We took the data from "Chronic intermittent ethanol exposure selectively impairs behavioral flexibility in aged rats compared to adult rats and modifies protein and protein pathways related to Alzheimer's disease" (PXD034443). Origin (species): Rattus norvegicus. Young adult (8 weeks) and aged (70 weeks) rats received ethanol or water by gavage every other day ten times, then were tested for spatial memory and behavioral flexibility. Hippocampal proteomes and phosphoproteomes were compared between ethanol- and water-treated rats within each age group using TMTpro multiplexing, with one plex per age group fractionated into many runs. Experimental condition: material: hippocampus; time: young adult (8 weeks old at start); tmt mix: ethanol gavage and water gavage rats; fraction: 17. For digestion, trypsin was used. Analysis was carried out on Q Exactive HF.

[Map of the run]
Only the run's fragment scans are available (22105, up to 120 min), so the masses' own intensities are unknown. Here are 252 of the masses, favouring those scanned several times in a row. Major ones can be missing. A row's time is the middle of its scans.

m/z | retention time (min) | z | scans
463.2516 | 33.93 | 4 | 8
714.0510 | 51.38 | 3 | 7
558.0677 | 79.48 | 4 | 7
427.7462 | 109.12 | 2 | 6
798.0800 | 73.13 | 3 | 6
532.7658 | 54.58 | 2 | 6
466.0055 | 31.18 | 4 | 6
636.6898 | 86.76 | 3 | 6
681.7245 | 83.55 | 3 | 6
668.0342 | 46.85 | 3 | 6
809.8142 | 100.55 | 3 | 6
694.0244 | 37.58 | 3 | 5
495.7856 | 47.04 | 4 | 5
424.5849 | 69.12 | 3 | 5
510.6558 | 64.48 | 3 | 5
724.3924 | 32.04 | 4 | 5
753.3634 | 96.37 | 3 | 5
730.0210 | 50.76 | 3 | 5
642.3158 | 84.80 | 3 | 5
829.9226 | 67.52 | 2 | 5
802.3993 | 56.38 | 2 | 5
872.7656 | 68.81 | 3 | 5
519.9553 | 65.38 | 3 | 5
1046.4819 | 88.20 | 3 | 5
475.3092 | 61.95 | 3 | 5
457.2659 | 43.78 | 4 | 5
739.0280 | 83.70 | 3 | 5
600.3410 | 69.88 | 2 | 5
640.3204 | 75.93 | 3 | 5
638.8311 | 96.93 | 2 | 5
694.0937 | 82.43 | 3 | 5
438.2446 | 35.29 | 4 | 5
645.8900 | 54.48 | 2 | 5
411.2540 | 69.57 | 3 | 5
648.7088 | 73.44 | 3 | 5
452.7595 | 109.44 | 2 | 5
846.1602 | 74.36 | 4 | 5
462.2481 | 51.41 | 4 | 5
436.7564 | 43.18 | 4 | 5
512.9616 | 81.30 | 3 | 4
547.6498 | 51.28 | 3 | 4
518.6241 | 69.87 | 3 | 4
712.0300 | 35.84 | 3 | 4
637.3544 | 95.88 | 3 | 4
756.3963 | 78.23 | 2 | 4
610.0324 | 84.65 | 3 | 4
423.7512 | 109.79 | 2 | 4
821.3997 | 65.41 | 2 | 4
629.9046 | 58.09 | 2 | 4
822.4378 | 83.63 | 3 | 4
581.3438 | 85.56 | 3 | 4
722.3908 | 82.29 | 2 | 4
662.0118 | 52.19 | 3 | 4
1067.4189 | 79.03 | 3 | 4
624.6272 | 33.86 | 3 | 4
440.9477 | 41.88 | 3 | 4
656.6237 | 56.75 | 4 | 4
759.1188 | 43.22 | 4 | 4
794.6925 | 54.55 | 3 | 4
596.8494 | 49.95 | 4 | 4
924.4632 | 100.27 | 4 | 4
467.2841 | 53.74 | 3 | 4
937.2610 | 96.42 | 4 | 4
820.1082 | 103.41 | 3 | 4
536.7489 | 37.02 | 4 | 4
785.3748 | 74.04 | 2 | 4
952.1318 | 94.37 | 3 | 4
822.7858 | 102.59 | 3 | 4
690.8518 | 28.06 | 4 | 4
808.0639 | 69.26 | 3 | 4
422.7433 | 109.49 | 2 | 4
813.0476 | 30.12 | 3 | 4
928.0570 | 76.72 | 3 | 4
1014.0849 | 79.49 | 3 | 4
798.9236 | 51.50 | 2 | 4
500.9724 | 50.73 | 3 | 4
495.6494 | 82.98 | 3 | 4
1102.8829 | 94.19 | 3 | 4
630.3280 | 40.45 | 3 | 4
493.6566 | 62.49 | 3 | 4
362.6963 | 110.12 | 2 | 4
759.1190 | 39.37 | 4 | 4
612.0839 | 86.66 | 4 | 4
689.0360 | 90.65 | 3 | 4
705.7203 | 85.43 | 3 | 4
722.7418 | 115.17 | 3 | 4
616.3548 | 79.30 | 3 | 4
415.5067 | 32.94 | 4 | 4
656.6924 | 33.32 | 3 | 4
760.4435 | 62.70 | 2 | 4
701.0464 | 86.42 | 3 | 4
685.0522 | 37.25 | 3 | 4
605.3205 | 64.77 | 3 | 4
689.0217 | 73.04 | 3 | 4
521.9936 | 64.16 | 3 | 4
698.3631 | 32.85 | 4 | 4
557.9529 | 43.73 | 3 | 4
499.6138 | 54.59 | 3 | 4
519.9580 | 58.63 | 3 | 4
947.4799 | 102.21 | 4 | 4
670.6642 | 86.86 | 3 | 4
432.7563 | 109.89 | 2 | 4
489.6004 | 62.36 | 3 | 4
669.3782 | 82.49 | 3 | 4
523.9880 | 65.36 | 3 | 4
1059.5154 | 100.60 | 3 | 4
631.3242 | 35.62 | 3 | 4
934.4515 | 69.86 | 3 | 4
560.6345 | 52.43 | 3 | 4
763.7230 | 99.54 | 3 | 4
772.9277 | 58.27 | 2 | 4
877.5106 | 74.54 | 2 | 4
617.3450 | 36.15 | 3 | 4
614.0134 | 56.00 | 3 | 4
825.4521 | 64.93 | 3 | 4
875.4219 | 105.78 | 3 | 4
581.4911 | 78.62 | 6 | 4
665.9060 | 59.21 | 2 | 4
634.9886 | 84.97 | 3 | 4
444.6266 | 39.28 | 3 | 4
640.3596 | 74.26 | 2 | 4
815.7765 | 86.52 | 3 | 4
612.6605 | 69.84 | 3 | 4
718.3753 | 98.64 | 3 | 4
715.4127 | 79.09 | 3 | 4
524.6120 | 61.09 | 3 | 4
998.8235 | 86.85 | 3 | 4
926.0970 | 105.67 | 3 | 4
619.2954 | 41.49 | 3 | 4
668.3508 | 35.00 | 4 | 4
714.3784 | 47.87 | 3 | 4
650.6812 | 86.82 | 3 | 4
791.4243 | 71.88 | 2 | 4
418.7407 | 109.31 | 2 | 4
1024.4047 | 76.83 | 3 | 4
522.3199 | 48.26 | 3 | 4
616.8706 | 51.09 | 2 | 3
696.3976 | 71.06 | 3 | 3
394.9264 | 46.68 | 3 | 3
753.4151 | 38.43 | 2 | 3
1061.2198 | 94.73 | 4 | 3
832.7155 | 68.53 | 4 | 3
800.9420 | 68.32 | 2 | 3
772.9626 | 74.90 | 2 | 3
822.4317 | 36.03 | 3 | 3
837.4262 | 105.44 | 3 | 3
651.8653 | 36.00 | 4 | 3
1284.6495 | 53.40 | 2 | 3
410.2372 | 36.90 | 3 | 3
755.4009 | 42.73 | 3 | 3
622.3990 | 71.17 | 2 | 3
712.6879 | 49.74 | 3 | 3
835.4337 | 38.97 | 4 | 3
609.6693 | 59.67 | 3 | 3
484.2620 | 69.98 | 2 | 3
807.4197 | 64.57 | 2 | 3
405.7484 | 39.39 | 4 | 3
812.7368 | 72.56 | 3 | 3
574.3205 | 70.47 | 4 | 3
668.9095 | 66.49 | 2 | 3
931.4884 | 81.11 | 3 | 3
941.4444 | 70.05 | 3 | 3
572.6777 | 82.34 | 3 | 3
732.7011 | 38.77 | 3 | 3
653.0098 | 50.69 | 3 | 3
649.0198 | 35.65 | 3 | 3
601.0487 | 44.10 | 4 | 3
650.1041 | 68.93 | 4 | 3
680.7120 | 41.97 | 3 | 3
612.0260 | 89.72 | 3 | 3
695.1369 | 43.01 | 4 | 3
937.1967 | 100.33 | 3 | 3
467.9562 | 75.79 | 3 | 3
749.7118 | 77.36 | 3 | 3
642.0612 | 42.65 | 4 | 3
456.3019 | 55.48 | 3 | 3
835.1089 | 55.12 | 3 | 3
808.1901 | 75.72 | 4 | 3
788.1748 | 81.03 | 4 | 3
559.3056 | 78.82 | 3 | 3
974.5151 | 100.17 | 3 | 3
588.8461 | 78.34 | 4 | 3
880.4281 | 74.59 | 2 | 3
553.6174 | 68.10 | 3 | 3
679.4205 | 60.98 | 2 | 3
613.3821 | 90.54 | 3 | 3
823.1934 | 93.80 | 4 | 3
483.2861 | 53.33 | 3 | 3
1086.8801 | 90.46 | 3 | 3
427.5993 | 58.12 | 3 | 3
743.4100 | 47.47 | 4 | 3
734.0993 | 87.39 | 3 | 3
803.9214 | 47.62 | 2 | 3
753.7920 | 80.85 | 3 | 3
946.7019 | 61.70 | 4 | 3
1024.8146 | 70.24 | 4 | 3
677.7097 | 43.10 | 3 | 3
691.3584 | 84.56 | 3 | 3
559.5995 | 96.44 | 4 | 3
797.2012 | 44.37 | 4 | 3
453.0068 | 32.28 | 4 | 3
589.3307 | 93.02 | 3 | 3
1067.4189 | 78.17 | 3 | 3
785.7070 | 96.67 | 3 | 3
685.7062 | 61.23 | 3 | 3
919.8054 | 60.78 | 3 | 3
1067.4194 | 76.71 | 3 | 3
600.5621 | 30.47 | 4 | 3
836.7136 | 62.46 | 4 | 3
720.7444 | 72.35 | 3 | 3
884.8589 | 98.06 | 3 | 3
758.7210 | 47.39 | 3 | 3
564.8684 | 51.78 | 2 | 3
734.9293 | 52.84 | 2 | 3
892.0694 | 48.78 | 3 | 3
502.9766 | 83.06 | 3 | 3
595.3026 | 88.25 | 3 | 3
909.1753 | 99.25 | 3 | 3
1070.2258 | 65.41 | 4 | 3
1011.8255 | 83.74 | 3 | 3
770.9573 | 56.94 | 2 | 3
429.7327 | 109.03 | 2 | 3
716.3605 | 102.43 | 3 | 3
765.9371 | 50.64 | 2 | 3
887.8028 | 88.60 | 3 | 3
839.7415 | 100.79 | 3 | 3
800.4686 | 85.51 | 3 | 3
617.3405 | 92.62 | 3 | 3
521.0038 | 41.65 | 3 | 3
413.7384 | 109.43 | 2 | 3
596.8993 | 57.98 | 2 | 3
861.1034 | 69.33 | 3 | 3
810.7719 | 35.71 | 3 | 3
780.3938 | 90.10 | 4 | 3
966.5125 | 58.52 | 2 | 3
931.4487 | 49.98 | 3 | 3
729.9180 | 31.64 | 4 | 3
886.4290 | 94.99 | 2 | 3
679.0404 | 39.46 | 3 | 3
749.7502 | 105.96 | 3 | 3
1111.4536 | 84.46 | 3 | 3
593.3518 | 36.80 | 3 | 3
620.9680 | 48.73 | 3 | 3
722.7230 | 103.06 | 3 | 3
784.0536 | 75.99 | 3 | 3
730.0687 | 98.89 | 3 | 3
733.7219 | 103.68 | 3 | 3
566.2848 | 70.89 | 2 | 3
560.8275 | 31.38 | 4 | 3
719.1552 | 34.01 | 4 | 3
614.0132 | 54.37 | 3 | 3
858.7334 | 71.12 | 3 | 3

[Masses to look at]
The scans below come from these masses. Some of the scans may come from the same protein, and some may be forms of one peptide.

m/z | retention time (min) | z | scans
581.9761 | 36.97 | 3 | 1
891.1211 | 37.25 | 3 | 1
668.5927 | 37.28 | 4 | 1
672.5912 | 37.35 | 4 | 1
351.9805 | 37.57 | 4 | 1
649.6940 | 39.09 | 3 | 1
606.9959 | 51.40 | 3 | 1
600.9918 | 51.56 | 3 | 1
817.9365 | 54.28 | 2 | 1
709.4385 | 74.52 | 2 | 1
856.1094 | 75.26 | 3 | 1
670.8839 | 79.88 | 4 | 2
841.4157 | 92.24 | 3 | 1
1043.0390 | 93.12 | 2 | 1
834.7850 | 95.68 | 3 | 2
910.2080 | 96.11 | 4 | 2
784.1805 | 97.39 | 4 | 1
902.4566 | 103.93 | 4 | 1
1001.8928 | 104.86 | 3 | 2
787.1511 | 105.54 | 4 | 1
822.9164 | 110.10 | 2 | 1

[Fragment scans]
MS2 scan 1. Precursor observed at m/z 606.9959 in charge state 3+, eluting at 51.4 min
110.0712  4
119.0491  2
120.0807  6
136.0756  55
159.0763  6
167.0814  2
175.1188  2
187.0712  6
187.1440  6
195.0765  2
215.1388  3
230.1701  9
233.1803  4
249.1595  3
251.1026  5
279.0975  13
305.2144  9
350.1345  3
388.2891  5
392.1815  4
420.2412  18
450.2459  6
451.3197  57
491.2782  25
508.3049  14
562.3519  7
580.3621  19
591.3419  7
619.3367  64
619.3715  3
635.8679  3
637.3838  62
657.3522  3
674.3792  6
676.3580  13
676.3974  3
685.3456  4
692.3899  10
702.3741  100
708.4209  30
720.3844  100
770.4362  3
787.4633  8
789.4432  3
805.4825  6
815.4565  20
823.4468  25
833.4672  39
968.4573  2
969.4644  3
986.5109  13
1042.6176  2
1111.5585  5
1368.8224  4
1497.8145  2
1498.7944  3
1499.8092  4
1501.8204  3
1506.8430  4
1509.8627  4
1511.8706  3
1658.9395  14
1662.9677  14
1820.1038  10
Ranking:
- [TMTpro]-DAQTLYDAGEK[TMTpro] - secure
Source protein: Annexin A3 (Anxa3, P14669)
Ion assignments:
mz,ion
136.0756,imm. Y
159.0763,internal DA-CO
187.0712,internal DA
187.1440,internal TL-CO
215.1388,internal TL
251.1026,internal YD-CO
279.0975,internal YD
305.2144,intact tag
350.1345,internal YDA
392.1815,internal LYD
420.2412,b1
451.3197,y1
491.2782,b2
562.3519,y2-H2O
580.3621,y2
591.3419,a3
619.3367,b3
619.3715,y3-H2O
637.3838,y3
692.3899,a4
702.3741,b4-H2O
708.4209,y4
720.3844,b4
815.4565,b5-H2O
823.4468,y5
833.4672,b5
986.5109,y6
1111.5585,b7

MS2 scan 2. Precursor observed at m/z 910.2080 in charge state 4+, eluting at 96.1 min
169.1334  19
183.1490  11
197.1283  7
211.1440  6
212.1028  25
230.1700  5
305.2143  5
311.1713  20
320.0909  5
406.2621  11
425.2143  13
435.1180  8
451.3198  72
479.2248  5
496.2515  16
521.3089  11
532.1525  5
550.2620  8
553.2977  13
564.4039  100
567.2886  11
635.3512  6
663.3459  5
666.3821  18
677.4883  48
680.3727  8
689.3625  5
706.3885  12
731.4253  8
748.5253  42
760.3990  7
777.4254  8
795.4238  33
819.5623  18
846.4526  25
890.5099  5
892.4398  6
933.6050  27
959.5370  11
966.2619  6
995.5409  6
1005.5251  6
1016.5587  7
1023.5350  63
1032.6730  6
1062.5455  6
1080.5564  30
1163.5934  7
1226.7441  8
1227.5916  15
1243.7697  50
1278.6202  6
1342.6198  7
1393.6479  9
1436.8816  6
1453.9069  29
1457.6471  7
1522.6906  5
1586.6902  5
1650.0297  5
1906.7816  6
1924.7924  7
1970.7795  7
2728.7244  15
Ranking:
- [TMTpro]-TM[Oxidation]LEDLGM[Oxidation]DDEGDDDPVPLPNVNAAILK[TMTpro] - secure
Source protein: S-phase kinase-associated protein 1 (Skp1, Q6PEC4)
Ion assignments:
mz,ion
169.1334,internal PV-CO
183.1490,internal PL-CO
197.1283,internal PV
211.1440,internal PL
212.1028,internal PN
305.2143,intact tag
311.1713,internal PNV
320.0909,internal GM[Oxidation]D
406.2621,b1
425.2143,internal PNVN
435.1180,internal GM[Oxidation]DD
451.3198,y1
496.2515,internal PNVNA
521.3089,internal PLPNV
553.2977,b2
564.4039,y2
567.2886,internal PNVNAA
635.3512,internal PLPNVN
666.3821,b3
677.4883,y3
731.4253,b4-CH4SO
748.5253,y4
795.4238,b4
819.5623,y5
846.4526,b5-CH4SO
892.4398,b5-H2O
933.6050,y6
959.5370,b6-CH4SO
995.5409,a6
1005.5251,b6-H2O
1016.5587,b7-CH4SO
1023.5350,b6
1032.6730,y7
1062.5455,b7-H2O
1080.5564,b7
1163.5934,b8-CH4SO
1226.7441,y9-NH3
1227.5916,b8
1243.7697,y9
1278.6202,b9-CH4SO
1342.6198,b9
1393.6479,b10-CH4SO
1436.8816,y11-NH3
1453.9069,y11
1457.6471,b10
1522.6906,b11-CH4SO
1586.6902,b11
1650.0297,y13
1924.7924,b15-CH4SO
1970.7795,b15-H2O

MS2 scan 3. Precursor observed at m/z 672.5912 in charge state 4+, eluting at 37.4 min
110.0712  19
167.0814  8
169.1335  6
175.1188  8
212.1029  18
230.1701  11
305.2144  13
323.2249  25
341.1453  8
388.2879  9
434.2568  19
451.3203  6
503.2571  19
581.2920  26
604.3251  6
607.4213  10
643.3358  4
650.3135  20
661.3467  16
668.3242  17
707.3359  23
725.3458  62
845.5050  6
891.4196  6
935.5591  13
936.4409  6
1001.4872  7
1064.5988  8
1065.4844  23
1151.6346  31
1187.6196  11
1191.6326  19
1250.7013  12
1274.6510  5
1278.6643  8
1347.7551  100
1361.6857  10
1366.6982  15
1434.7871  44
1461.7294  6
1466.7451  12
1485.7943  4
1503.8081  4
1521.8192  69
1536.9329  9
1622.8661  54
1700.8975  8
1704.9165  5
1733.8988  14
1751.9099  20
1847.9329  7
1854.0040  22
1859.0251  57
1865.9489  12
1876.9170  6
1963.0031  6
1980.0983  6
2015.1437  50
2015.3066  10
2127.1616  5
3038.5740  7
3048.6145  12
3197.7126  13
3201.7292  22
Ranking:
- [TMTpro]-EM[Oxidation]SGPNETSSPVSEK[TMTpro]PSGSR - secure
Source protein: SRC kinase signaling inhibitor 1 (Srcin1, A0ABK0LBK2)
Ion assignments:
mz,ion
175.1188,y1
212.1029,internal PN
305.2144,intact tag
341.1453,internal PNE
434.2568,b1
503.2571,y5
581.2920,b2
604.3251,b3-CH4SO
650.3135,b3-H2O
661.3467,b4-CH4SO
668.3242,b3
707.3359,b4-H2O
725.3458,b4
845.5050,internal PVSEK[TMTpro]
935.5591,y6
936.4409,b6
1001.4872,b7-CH4SO
1064.5988,y7
1065.4844,b7
1151.6346,y8
1250.7013,y9
1347.7551,y10
1434.7871,y11
1503.8081,y12-H2O
1521.8192,y12
1622.8661,y13
1733.8988,y14-H2O
1751.9099,y14
1847.9329,y15-H2O
1865.9489,y15
1963.0031,y16

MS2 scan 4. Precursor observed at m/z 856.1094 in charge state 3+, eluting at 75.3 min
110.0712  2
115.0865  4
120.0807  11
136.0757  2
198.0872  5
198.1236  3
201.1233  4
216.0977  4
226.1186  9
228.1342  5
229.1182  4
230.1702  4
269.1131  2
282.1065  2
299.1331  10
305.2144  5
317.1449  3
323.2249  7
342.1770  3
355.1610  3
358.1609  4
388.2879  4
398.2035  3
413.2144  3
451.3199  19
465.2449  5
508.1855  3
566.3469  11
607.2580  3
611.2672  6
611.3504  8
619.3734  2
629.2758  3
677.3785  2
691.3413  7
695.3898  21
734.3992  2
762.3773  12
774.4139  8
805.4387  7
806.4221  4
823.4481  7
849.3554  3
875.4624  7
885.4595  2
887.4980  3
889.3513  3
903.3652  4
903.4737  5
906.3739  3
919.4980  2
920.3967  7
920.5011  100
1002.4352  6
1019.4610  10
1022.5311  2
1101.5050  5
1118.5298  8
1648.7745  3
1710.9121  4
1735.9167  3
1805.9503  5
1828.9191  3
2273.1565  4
Ranking:
- INNAC[Carbamidomethyl]FEAVVVTNTIPQEDK[TMTpro] - secure
Source protein: Ribose-phosphate pyrophosphokinase 1 (Prps1, P60892)
Ion assignments:
mz,ion
120.0807,imm. F
198.0872,internal TN-H2O
198.1236,internal PQ-CO
201.1233,internal VT
216.0977,internal TN
226.1186,internal PQ
228.1342,b2
299.1331,internal TNT-H2O
305.2144,intact tag
317.1449,internal TNT
342.1770,b3
355.1610,internal PQE
413.2144,b4
451.3199,y1
508.1855,internal AC[Carbamidomethyl]FE
566.3469,y2
677.3785,y3-H2O
695.3898,y3
805.4387,y4-H2O
806.4221,y4-NH3
823.4481,y4
849.3554,b7
903.3652,b8-NH3
903.4737,y5-NH3
920.3967,b8
920.5011,y5
1002.4352,b9-NH3
1019.4610,b9
1101.5050,b10-NH3
1118.5298,b10

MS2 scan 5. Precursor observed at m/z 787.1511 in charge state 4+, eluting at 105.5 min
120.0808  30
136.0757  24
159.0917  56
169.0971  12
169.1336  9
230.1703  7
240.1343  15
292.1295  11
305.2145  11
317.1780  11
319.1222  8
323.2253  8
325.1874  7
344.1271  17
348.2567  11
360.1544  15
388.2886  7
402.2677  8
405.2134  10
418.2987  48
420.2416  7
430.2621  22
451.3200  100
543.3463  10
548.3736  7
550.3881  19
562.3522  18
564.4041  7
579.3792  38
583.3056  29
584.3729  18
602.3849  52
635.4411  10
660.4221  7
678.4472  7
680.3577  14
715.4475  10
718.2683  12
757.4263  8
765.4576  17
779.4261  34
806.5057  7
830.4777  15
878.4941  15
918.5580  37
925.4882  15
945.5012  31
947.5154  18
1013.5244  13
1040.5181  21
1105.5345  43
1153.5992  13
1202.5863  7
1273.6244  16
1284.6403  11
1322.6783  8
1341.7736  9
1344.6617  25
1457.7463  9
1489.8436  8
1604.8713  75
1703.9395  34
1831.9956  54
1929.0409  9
Ranking:
- [TMTpro]-LPSPMDC[Carbamidomethyl]PAALYQLMLDC[Carbamidomethyl]WQK[TMTpro] - secure
Source protein: Ephrin type-A receptor 5 (Epha5, P54757)
Ion assignments:
mz,ion
136.0757,imm. Y
159.0917,imm. W
169.0971,internal PA
240.1343,internal PAA
292.1295,internal YQ
305.2145,intact tag
344.1271,internal PMD
405.2134,internal LYQ
418.2987,b1
451.3200,y1
562.3522,y2-NH3
579.3792,y2
584.3729,b3-H2O
602.3849,b3
765.4576,y3
830.4777,b5
925.4882,y4
945.5012,b6
1040.5181,y5
1105.5345,b7
1153.5992,y6
1202.5863,b8
1273.6244,b9
1284.6403,y7
1344.6617,b10
1457.7463,b11

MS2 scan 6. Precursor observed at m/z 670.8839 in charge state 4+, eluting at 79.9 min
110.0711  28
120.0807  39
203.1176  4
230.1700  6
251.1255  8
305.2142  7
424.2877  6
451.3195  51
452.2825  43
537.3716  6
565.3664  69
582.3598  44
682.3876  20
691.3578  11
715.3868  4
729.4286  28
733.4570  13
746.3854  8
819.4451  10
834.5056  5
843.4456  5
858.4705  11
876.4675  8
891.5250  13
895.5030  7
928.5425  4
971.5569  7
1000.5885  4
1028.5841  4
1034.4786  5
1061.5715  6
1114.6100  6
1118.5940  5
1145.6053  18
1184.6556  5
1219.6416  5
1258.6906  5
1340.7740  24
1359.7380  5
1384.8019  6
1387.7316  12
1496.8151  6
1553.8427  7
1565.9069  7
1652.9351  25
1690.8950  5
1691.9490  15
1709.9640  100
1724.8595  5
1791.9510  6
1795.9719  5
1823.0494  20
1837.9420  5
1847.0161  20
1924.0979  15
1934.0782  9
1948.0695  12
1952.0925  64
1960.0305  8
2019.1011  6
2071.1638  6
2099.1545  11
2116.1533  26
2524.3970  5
Ranking:
- [TMTpro]-FIPATGHSLRPLDIEFMK[TMTpro] - secure
Source protein: Septin-9 (Sept9, B2GVB4)
Ion assignments:
mz,ion
110.0711,imm. H
120.0807,imm. F
305.2142,intact tag
424.2877,a1
451.3195,y1
452.2825,b1
537.3716,a2
565.3664,b2
582.3598,y2
729.4286,y3
733.4570,b4
834.5056,b5
858.4705,y4
891.5250,b6
895.5030,y12++
971.5569,y5
1000.5885,a7
1028.5841,b7
1384.8019,b10
1565.9069,y10
1652.9351,y11
1691.9490,b13-H2O
1709.9640,b13
1823.0494,b14
1847.0161,y13
1924.0979,a15
1934.0782,b15-H2O
1948.0695,y14
1952.0925,b15
2019.1011,y15
2071.1638,a16
2099.1545,b16
2116.1533,y16

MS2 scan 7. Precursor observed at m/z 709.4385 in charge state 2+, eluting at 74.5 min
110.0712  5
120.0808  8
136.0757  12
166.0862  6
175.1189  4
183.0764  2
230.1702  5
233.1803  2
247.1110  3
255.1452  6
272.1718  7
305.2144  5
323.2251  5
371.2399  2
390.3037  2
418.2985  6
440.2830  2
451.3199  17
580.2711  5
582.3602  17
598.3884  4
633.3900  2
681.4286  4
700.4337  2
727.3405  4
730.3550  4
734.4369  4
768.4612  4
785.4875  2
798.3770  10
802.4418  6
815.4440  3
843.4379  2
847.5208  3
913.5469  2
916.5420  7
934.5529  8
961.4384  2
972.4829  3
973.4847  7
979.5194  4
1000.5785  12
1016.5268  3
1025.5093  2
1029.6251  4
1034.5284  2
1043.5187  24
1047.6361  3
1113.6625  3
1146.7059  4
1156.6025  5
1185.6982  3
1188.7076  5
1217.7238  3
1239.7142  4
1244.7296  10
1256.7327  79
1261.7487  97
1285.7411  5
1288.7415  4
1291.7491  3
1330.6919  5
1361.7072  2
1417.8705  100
Ranking:
- [TMTpro]-LSQTLSLVPR - probable
Source protein: Galactosylgalactosylxylosylprotein 3-beta-glucuronosyltransferase (B3gat3, F7FLQ5)
Ion assignments:
mz,ion
175.1189,y1
255.1452,y2-NH3
272.1718,y2
305.2144,intact tag
371.2399,y3
390.3037,a1
418.2985,b1
633.3900,b3
700.4337,parent-H2O++
734.4369,b4
768.4612,y7-NH3
785.4875,y7
847.5208,b5
913.5469,y8
916.5420,b6-H2O
934.5529,b6
1000.5785,y9
1029.6251,b7-H2O
1047.6361,b7
1146.7059,b8
1417.8705,parent

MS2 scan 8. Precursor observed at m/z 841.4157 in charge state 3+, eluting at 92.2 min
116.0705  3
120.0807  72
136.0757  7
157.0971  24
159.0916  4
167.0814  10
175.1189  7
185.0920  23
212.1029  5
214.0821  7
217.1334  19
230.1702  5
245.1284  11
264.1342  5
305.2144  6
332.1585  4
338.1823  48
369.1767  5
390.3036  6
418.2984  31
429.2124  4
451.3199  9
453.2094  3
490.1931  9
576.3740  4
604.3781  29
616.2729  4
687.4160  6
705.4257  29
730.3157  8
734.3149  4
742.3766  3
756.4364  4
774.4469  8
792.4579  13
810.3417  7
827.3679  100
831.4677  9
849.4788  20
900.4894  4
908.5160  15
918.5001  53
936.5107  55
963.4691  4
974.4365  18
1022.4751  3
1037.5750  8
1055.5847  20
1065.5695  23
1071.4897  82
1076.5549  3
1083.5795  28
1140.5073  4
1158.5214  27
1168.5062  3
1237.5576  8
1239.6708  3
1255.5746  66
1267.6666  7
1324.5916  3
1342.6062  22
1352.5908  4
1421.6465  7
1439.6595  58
Ranking:
- [TMTpro]-LWTSGSFPSPSPFPNYDYR - secure
Source protein: Synaptotagmin-12 (Syt12, P97610)
Ion assignments:
mz,ion
120.0807,imm. F
136.0757,imm. Y
157.0971,internal PS-CO
159.0916,imm. W
167.0814,internal PS-H2O
175.1189,y1
185.0920,internal PS
212.1029,internal PN
217.1334,internal FP-CO
245.1284,internal FP
305.2144,intact tag
332.1585,internal SFP
338.1823,y2
369.1767,internal PSPS
390.3036,a1
418.2984,b1
429.2124,internal FPSP
453.2094,y3
490.1931,internal PNYD
604.3781,b2
616.2729,y4
687.4160,b3-H2O
705.4257,b3
730.3157,y5
734.3149,internal PFPNYD
774.4469,b4-H2O
792.4579,b4
810.3417,y6-NH3
827.3679,y6
831.4677,b5-H2O
849.4788,b5
908.5160,a6
918.5001,b6-H2O
936.5107,b6
974.4365,y7
1055.5847,a7
1065.5695,b7-H2O
1071.4897,y8
1083.5795,b7
1140.5073,y9-H2O
1158.5214,y9
1237.5576,y10-H2O
1239.6708,a9
1255.5746,y10
1267.6666,b9
1324.5916,y11-H2O
1342.6062,y11
1421.6465,y12-H2O
1439.6595,y12

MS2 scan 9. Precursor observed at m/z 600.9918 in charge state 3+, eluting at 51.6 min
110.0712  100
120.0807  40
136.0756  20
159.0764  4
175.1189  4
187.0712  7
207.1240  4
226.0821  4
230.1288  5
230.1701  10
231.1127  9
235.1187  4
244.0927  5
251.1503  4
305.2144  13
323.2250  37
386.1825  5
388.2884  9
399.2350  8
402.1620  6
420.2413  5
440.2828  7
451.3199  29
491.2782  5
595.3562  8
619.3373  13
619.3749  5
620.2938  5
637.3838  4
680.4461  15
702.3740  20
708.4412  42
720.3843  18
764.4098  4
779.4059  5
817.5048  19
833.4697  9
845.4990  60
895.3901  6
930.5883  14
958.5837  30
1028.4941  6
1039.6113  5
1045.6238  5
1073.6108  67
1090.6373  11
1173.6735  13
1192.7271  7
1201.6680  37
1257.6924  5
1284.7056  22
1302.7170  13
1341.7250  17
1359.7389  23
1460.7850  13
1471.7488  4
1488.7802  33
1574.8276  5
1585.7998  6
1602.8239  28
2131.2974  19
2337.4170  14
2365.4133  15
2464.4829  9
Ranking:
- [TMTpro]-DAQTLYD[Dehydrated]AGEK[TMTpro] - outside chance
- [TMTpro]-DAQTLYDAGE[Dehydrated]K[TMTpro] - outside chance
The site of the modification is ambiguous.
Source protein: Annexin A3 (Anxa3, P14669), if the peptide is right
Ion assignments (top candidate):
mz,ion
136.0756,imm. Y
305.2144,intact tag
420.2413,b1
451.3199,y1
491.2782,b2
619.3373,b3
619.3749,y3-H2O
637.3838,y3
702.3740,b4-H2O
720.3843,b4
833.4697,b5

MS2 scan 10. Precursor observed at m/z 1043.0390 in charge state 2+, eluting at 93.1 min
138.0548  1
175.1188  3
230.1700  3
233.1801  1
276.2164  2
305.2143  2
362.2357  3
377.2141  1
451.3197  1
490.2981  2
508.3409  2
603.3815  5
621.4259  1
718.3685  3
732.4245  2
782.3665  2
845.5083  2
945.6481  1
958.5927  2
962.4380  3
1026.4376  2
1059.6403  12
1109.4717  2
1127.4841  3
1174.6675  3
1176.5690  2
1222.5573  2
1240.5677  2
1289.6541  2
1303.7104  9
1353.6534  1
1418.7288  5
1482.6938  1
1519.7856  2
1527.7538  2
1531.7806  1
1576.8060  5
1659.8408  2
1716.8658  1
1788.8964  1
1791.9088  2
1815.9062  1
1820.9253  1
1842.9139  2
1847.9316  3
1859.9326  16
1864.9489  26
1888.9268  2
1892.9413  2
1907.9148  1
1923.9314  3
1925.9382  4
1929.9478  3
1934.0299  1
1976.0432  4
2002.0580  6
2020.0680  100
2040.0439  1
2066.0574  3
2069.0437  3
Ranking:
- [TMTpro]-GM[Oxidation]GTDEDTLIEILTTR - secure
Source protein: Annexin A3 (Anxa3, P14669)
Ion assignments:
mz,ion
175.1188,y1
305.2143,intact tag
362.2357,b1
377.2141,y3
490.2981,y4
603.3815,y5
718.3685,b5-CH4SO
732.4245,y6
782.3665,b5
845.5083,y7
958.5927,y8
962.4380,b7-CH4SO
1026.4376,b7
1059.6403,y9
1109.4717,b8-H2O
1127.4841,b8
1174.6675,y10
1176.5690,b9-CH4SO
1222.5573,b9-H2O
1240.5677,b9
1289.6541,b10-CH4SO
1303.7104,y11
1353.6534,b10
1418.7288,y12
1482.6938,b11
1519.7856,y13
1531.7806,b12-CH4SO
1576.8060,y14
1659.8408,y15-CH4SO
1791.9088,b14-H2O
1892.9413,b15-H2O

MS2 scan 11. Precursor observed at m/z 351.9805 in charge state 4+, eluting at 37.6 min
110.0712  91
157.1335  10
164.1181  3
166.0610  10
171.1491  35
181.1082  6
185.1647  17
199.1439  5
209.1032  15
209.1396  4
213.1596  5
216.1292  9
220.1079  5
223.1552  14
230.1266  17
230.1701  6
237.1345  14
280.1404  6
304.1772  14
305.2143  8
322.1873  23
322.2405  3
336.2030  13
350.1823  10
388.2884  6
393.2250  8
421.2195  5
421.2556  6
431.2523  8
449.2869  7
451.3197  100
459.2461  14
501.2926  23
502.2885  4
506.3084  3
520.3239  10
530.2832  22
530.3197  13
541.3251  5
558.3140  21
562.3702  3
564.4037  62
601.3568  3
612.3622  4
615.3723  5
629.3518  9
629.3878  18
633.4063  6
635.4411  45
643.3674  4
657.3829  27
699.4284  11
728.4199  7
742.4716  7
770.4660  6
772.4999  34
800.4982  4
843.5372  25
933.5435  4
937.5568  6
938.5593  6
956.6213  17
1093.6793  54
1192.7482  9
Ranking:
- IVVHLAHALK[TMTpro] - secure
Source protein: Acetyl-CoA acetyltransferase, mitochondrial (Acat1, P17764)
Ion assignments:
mz,ion
110.0712,imm. H
171.1491,internal VV-CO
181.1082,internal AH-CO
185.1647,a2
199.1439,internal VV
209.1032,internal AH
209.1396,internal VH-CO
213.1596,b2
237.1345,internal VH
280.1404,internal AHA
305.2143,intact tag
322.1873,internal HLA
336.2030,internal VVH
393.2250,internal LAHA
421.2556,b8++
449.2869,b4
451.3197,y1
459.2461,internal HLAH
562.3702,b5
564.4037,y2
633.4063,b6
635.4411,y3
742.4716,a7
770.4660,b7
772.4999,y4
843.5372,y5
956.6213,y6
1093.6793,y7
1192.7482,y8

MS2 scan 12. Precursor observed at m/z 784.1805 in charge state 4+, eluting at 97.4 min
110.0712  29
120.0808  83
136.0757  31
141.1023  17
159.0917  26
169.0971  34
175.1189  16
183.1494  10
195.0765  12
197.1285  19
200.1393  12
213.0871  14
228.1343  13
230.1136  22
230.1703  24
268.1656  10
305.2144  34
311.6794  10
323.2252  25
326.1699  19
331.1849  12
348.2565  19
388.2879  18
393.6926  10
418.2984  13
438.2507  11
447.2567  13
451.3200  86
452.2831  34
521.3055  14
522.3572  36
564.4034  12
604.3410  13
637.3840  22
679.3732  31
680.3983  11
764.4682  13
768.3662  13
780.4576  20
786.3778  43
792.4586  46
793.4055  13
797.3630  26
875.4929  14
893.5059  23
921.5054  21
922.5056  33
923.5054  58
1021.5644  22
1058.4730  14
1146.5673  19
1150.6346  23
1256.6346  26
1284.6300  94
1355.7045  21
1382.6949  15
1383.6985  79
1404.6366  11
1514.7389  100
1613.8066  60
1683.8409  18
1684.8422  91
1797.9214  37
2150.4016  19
Ranking:
- [TMTpro]-GDLSGHFEHVMVALITAPAVFDAK[TMTpro] - probable
Source protein: Annexin A3 (Anxa3, P14669)
Ion assignments:
mz,ion
110.0712,imm. H
120.0808,imm. F
141.1023,internal AP-CO
169.0971,internal AP
268.1656,internal PAV
305.2144,intact tag
451.3200,y1
522.3572,y2
637.3840,y3
1256.6346,a9
1284.6300,b9
1355.7045,a10
1383.6985,b10
1514.7389,b11
1613.8066,b12
1684.8422,b13
1797.9214,b14

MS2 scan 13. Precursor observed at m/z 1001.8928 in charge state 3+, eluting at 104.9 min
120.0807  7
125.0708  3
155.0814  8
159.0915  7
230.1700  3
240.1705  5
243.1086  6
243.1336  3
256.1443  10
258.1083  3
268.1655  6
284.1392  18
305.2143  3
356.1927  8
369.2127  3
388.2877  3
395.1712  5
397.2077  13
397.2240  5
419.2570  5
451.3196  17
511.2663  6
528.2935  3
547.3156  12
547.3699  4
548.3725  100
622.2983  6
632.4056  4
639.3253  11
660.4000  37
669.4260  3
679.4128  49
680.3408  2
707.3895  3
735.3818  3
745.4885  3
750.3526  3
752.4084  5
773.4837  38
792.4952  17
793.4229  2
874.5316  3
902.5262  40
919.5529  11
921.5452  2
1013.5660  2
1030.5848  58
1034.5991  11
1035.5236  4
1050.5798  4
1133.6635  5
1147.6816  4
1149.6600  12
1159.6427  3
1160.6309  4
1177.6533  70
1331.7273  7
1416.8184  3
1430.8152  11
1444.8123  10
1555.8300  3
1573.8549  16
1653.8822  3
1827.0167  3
Ranking:
- [TMTpro]-NQLLEQFPGIEPWLNQIMPK[TMTpro] - secure
Source protein: Malignant T-cell-amplified sequence 1 (Mcts1, Q4G009)
Ion assignments:
mz,ion
120.0807,imm. F
155.0814,internal PG
159.0915,imm. W
243.1086,internal NQ
243.1336,internal LE
256.1443,internal PW-CO
258.1083,internal EQ
268.1655,internal PGI
284.1392,internal PW
305.2143,intact tag
356.1927,internal LNQ
397.2077,internal PGIE
397.2240,internal PWL
419.2570,b1
451.3196,y1
511.2663,internal PWLN
547.3156,b2
548.3725,y2
632.4056,a3
639.3253,internal PWLNQ
660.4000,b3
679.4128,y3
680.3408,internal PGIEPW
745.4885,a4
752.4084,internal PWLNQI
773.4837,b4
792.4952,y4
874.5316,a5
902.5262,b5
1013.5660,b6-NH3
1030.5848,b6
1034.5991,y6
1147.6816,y7
1149.6600,a7
1159.6427,b7-H2O
1160.6309,b7-NH3
1177.6533,b7
1331.7273,b9
1416.8184,a10
1430.8152,y9
1444.8123,b10
1555.8300,b11-H2O
1573.8549,b11
1653.8822,b12-NH3
1827.0167,y13

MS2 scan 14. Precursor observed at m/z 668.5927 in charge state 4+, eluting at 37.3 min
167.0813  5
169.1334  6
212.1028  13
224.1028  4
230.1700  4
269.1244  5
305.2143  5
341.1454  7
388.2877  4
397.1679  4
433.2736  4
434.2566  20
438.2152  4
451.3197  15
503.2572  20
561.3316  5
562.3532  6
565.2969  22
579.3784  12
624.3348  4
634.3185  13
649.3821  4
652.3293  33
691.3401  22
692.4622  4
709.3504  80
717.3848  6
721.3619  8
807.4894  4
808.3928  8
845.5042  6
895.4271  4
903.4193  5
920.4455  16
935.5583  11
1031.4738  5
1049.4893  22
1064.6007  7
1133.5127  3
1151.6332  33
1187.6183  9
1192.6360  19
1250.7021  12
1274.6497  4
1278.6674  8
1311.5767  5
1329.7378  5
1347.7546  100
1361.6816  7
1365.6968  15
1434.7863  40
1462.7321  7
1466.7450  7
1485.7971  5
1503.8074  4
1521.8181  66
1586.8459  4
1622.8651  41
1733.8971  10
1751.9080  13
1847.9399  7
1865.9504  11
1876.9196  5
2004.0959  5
Against scan 3, the neutral mass is about 15.99 Da lighter. Recurring here: that scan's y8, y9, y10, y11, y12, y13, y14 and y15. Moved by the same mass: scan 3's b2 to 565.2969, b3 to 652.3293, b4 to 709.3504, b6 to 920.4455, b7 to 1049.4893.
Ranking:
- [TMTpro]-EMSGPNETSSPVSEK[TMTpro]PSGSR - secure
Source protein: SRC kinase signaling inhibitor 1 (Srcin1, A0ABK0LBK2)
Ion assignments:
mz,ion
212.1028,internal PN
269.1244,internal GPN
305.2143,intact tag
341.1454,internal PNE
434.2566,b1
503.2572,y5
562.3532,internal EK[TMTpro]
565.2969,b2
624.3348,a3
634.3185,b3-H2O
649.3821,internal SEK[TMTpro]
652.3293,b3
691.3401,b4-H2O
709.3504,b4
845.5042,internal PVSEK[TMTpro]
903.4193,b6-NH3
920.4455,b6
935.5583,y6
1031.4738,b7-H2O
1049.4893,b7
1064.6007,y7
1133.5127,b8-NH3
1151.6332,y8
1250.7021,y9
1329.7378,y10-H2O
1347.7546,y10
1434.7863,y11
1503.8074,y12-H2O
1521.8181,y12
1622.8651,y13
1733.8971,y14-H2O
1751.9080,y14
1847.9399,y15-H2O
1865.9504,y15

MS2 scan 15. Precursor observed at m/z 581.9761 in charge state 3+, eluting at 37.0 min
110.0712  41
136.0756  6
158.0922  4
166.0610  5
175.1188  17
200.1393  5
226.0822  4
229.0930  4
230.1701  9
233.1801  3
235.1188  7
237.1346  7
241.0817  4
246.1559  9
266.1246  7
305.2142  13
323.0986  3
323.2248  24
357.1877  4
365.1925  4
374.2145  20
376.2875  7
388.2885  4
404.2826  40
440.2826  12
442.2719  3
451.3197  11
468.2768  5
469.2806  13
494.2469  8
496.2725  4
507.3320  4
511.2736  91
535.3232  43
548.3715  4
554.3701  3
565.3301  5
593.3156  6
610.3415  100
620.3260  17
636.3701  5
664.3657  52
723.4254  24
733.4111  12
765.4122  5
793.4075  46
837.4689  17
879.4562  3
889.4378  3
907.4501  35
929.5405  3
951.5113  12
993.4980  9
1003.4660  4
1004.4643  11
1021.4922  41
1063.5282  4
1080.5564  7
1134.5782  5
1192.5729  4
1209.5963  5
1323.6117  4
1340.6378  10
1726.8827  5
Ranking:
- [TMTpro]-VMEENNIVHQAR - secure
Source protein: Oxysterol-binding protein (Osbpl7, A0ABK0L2K0)
Ion assignments:
mz,ion
110.0712,imm. H
158.0922,y1-NH3
175.1188,y1
229.0930,internal NN
237.1346,internal VH
246.1559,y2
266.1246,internal HQ
305.2142,intact tag
357.1877,y3-NH3
365.1925,internal VHQ
374.2145,y3
376.2875,a1
404.2826,b1
494.2469,y4-NH3
507.3320,a2
511.2736,y4
535.3232,b2
593.3156,y5-NH3
610.3415,y5
636.3701,a3
664.3657,b3
723.4254,y6
765.4122,a4
793.4075,b4
837.4689,y7
879.4562,a5
889.4378,b5-H2O
907.4501,b5
951.5113,y8
993.4980,a6
1004.4643,b6-NH3
1021.4922,b6
1063.5282,y9-NH3
1080.5564,y9
1134.5782,b7
1192.5729,y10-NH3
1209.5963,y10
1323.6117,y11-NH3
1340.6378,y11

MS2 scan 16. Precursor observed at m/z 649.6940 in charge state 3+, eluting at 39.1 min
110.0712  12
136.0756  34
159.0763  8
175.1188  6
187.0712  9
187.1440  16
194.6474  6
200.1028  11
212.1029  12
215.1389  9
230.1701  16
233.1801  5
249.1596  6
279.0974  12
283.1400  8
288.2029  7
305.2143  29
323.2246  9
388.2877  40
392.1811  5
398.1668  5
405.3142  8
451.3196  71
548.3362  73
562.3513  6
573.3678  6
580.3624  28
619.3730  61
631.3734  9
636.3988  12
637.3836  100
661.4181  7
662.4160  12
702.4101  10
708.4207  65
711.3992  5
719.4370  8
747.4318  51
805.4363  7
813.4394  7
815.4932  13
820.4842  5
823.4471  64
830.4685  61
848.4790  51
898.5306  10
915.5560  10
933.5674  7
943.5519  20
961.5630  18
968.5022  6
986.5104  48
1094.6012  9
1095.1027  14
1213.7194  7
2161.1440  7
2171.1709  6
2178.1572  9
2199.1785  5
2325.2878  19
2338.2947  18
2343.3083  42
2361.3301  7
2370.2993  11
Compared with scan 1, this peptide measures about 128.09 Da heavier. Shared peaks include scan 1's y1, y2, y3, y4, y5 and y6. Moved by the same mass: scan 1's b1 to 548.3362 (b2 here), b2 to 619.3730 (b3 here), b3 to 747.4318 (b4 here), b4 to 848.4790 (b5 here), b5 to 961.5630 (b6 here).
Ranking:
- K[TMTpro]DAQTLYDAGEK[TMTpro] - secure
Source protein: Annexin A3 (Anxa3, P14669)
Ion assignments:
mz,ion
136.0756,imm. Y
159.0763,internal DA-CO
187.0712,internal DA
187.1440,internal TL-CO
200.1028,internal AQ
215.1389,internal TL
279.0974,internal YD
305.2143,intact tag
392.1811,internal LYD
405.3142,a1
451.3196,y1
548.3362,b2
562.3513,y2-H2O
580.3624,y2
619.3730,b3
637.3836,y3
708.4207,y4
719.4370,a4
747.4318,b4
805.4363,y5-H2O
820.4842,a5
823.4471,y5
830.4685,b5-H2O
848.4790,b5
933.5674,a6
943.5519,b6-H2O
961.5630,b6
968.5022,y6-H2O
986.5104,y6

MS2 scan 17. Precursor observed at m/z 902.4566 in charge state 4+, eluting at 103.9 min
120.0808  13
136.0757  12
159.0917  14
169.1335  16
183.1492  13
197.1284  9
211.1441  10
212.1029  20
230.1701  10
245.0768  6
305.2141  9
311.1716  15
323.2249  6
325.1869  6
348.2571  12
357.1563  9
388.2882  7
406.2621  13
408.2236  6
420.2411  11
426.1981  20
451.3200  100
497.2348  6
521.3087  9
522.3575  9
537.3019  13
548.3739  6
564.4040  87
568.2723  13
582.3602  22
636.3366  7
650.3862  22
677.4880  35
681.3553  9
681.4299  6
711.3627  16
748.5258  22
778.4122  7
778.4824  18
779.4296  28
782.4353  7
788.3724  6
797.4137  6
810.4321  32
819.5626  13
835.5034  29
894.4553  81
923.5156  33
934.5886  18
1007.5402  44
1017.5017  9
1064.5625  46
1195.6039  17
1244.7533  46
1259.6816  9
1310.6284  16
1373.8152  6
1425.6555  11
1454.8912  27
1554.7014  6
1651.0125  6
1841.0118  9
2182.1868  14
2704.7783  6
Against scan 2, the neutral mass is about 31.01 Da lighter. The peaks in common include scan 2's b1, y1, y2, y3, y4 and y5.
Ranking:
- [TMTpro]-TMLEDLGMDDEGDDDPVPLPNVN[Deamidated]AAILK[TMTpro] - probable
Source protein: S-phase kinase-associated protein 1 (Skp1, Q6PEC4)
Ion assignments:
mz,ion
169.1335,internal PV-CO
183.1492,internal PL-CO
197.1284,internal PV
211.1441,internal PL
212.1029,internal PN
245.0768,internal ED
305.2141,intact tag
311.1716,internal PNV
325.1869,internal LPN
406.2621,b1
426.1981,internal PNVN[Deamidated]
451.3200,y1
497.2348,internal PNVN[Deamidated]A
521.3087,internal PLPNV
537.3019,b2
564.4040,y2
568.2723,internal PNVN[Deamidated]AA
636.3366,internal PLPNVN[Deamidated]
650.3862,b3
677.4880,y3
748.5258,y4
779.4296,b4
819.5626,y5
894.4553,b5
934.5886,y6
1007.5402,b6
1064.5625,b7
1195.6039,b8
1244.7533,y9
1310.6284,b9
1425.6555,b10
1454.8912,y11
1554.7014,b11
1651.0125,y13

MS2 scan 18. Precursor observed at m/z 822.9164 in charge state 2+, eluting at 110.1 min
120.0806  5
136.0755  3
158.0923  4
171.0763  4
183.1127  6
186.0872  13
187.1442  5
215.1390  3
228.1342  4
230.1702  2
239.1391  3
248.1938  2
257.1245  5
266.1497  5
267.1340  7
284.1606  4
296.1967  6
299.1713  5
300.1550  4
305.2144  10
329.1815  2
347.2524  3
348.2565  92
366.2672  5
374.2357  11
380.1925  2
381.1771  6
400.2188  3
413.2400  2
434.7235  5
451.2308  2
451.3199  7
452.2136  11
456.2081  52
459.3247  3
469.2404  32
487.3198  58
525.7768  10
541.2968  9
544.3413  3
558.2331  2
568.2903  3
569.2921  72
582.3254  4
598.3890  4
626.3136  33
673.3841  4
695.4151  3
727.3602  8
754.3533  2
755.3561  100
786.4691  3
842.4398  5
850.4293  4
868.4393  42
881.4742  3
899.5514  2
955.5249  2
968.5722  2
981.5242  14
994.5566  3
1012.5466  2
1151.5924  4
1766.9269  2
Ranking: no confident match

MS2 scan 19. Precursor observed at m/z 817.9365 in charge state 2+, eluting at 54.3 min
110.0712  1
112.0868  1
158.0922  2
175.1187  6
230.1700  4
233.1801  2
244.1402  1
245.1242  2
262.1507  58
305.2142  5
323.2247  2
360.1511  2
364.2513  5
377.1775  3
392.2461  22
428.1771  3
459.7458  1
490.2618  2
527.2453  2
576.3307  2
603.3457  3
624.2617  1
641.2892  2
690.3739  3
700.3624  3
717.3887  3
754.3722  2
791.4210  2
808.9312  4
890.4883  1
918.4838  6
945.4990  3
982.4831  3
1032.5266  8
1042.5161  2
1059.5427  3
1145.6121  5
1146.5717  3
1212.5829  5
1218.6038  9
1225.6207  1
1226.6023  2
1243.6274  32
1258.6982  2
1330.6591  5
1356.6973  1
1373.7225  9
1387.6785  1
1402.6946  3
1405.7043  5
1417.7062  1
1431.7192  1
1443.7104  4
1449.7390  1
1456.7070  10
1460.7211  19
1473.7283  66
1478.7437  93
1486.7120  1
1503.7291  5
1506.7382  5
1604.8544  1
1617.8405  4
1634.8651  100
Ranking:
- [TMTpro]-SPSNEVNLLDSR - secure
Source protein: Ephrin type-A receptor 5 (Epha5, P54757)
Ion assignments:
mz,ion
112.0868,imm. R-NH3
158.0922,y1-NH3
175.1187,y1
244.1402,y2-H2O
245.1242,y2-NH3
262.1507,y2
305.2142,intact tag
360.1511,y3-NH3
364.2513,a1
377.1775,y3
392.2461,b1
428.1771,internal PSNE
490.2618,y4
527.2453,internal PSNEV
576.3307,b3
603.3457,y5
641.2892,internal PSNEVN
690.3739,b4
700.3624,y6-NH3
717.3887,y6
808.9312,parent-H2O++
890.4883,a6
918.4838,b6
945.4990,y8
1032.5266,b7
1042.5161,y9-NH3
1059.5427,y9
1145.6121,b8
1146.5717,y10
1225.6207,y11-H2O
1226.6023,y11-NH3
1243.6274,y11
1258.6982,b9
1356.6973,b10-NH3
1373.7225,b10
1634.8651,parent

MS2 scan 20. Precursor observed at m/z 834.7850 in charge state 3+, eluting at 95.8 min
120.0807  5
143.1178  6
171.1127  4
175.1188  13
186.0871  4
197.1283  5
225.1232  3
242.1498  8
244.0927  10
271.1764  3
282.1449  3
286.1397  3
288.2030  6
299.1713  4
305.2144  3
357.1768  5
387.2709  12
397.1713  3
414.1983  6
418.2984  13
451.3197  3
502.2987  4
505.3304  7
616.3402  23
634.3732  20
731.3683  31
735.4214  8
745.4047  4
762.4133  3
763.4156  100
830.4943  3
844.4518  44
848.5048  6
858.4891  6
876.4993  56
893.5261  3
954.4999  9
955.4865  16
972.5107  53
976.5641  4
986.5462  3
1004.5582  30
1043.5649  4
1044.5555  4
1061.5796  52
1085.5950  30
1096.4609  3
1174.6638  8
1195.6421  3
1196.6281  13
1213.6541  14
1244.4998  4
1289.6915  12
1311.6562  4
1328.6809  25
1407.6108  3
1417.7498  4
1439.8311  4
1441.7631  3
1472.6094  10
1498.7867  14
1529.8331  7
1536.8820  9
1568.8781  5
Ranking:
- [TMTpro]-LSEELQGLDQLQLDNDVLR - secure
Source protein: Upstream stimulatory factor 1 (Usf1, Q5HZX6)
Ion assignments:
mz,ion
143.1178,internal GL-CO
171.1127,internal GL
175.1188,y1
186.0871,internal QG
242.1498,internal LQ
244.0927,internal DQ
271.1764,y2-NH3
286.1397,internal GLD
288.2030,y2
299.1713,internal LQG
305.2144,intact tag
357.1768,internal LDQ
387.2709,y3
414.1983,internal QGLD
418.2984,b1
502.2987,y4
505.3304,b2
616.3402,y5
634.3732,b3
731.3683,y6
735.4214,a4
745.4047,b4-H2O
763.4156,b4
844.4518,y7
848.5048,a5
858.4891,b5-H2O
876.4993,b5
954.4999,y8-H2O
955.4865,y8-NH3
972.5107,y8
976.5641,a6
986.5462,b6-H2O
1004.5582,b6
1043.5649,b7-H2O
1044.5555,b7-NH3
1061.5796,b7
1085.5950,y9
1174.6638,b8
1195.6421,y10-H2O
1196.6281,y10-NH3
1213.6541,y10
1289.6915,b9
1311.6562,y11-NH3
1328.6809,y11
1417.7498,b10
1441.7631,y12
1498.7867,y13

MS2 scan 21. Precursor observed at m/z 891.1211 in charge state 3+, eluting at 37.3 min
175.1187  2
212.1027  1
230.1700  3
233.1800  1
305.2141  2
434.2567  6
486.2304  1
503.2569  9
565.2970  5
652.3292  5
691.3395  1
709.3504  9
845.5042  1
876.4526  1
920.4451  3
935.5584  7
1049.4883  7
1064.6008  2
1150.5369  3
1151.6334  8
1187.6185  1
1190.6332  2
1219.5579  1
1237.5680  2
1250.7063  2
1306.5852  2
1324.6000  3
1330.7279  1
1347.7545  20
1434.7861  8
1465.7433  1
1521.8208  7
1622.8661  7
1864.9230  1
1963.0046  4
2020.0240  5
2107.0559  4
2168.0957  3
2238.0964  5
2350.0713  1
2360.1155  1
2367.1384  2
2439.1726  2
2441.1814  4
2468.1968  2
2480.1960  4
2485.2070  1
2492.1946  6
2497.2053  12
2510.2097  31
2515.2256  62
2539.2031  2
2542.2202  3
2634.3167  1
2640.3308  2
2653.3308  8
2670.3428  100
The same neutral mass as scan 14, at another charge and at about the same time. Recurring here: scan 14's y6, y7, y8, y9, y10, y11, y12 and y13.
Ranking:
- [TMTpro]-EMSGPNETSSPVSEK[TMTpro]PSGSR - secure
Source protein: SRC kinase signaling inhibitor 1 (Srcin1, A0ABK0LBK2)
Ion assignments:
mz,ion
175.1187,y1
305.2141,intact tag
434.2567,b1
486.2304,y5-NH3
503.2569,y5
565.2970,b2
652.3292,b3
691.3395,b4-H2O
709.3504,b4
845.5042,internal PVSEK[TMTpro]
876.4526,y14++
920.4451,b6
935.5584,y6
1049.4883,b7
1064.6008,y7
1150.5369,b8
1151.6334,y8
1219.5579,b9-H2O
1237.5680,b9
1250.7063,y9
1306.5852,b10-H2O
1324.6000,b10
1330.7279,y10-NH3
1347.7545,y10
1434.7861,y11
1521.8208,y12
1622.8661,y13
1963.0046,y16
2020.0240,y17
2107.0559,y18
2238.0964,y19
2480.1960,b19-NH3

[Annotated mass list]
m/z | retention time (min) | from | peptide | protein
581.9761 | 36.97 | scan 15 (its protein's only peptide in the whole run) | [TMTpro]-VMEENNIVHQAR | Osbpl7 (rests on one peptide)
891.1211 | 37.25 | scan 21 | [TMTpro]-EMSGPNETSSPVSEK[TMTpro]PSGSR | Srcin1
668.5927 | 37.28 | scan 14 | [TMTpro]-EMSGPNETSSPVSEK[TMTpro]PSGSR | Srcin1
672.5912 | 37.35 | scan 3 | [TMTpro]-EM[Oxidation]SGPNETSSPVSEK[TMTpro]PSGSR | Srcin1
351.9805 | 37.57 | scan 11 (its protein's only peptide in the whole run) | IVVHLAHALK[TMTpro] | Acat1 (rests on one peptide)
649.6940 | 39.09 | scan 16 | K[TMTpro]DAQTLYDAGEK[TMTpro] | Anxa3
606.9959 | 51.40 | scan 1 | [TMTpro]-DAQTLYDAGEK[TMTpro] | Anxa3
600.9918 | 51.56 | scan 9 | [TMTpro]-DAQTLYD[Dehydrated]AGEK[TMTpro] (only a guess) | Anxa3, if the peptide is right
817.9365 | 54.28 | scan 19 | [TMTpro]-SPSNEVNLLDSR | Epha5
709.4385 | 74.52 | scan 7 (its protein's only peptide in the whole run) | [TMTpro]-LSQTLSLVPR | B3gat3 (rests on one peptide)
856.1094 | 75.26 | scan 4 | INNAC[Carbamidomethyl]FEAVVVTNTIPQEDK[TMTpro] | Prps1
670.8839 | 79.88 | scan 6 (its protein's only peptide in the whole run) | [TMTpro]-FIPATGHSLRPLDIEFMK[TMTpro] | Sept9 (rests on one peptide)
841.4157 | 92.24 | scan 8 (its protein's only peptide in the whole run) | [TMTpro]-LWTSGSFPSPSPFPNYDYR | Syt12 (rests on one peptide)
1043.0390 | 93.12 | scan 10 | [TMTpro]-GM[Oxidation]GTDEDTLIEILTTR | Anxa3
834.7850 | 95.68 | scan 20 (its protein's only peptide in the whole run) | [TMTpro]-LSEELQGLDQLQLDNDVLR | Usf1 (rests on one peptide)
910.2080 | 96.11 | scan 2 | [TMTpro]-TM[Oxidation]LEDLGM[Oxidation]DDEGDDDPVPLPNVNAAILK[TMTpro] | Skp1
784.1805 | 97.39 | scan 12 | [TMTpro]-GDLSGHFEHVMVALITAPAVFDAK[TMTpro] | Anxa3
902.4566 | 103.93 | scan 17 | [TMTpro]-TMLEDLGMDDEGDDDPVPLPNVN[Deamidated]AAILK[TMTpro] | Skp1
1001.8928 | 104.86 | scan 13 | [TMTpro]-NQLLEQFPGIEPWLNQIMPK[TMTpro] | Mcts1
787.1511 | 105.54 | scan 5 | [TMTpro]-LPSPMDC[Carbamidomethyl]PAALYQLMLDC[Carbamidomethyl]WQK[TMTpro] | Epha5
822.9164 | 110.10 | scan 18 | unknown | -

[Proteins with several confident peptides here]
- Scans 1, 10, 12 and 16: 4 peptides of Annexin A3 (Anxa3, P14669). These scans cover residues 75-98, 106-121 and 178-189 of its 324 residues. Scan 9 may belong here too.
- Scans 5 and 19: 2 peptides of Ephrin type-A receptor 5 (Epha5, P54757). These scans cover residues 58-69 and 899-919 of its 1005 residues.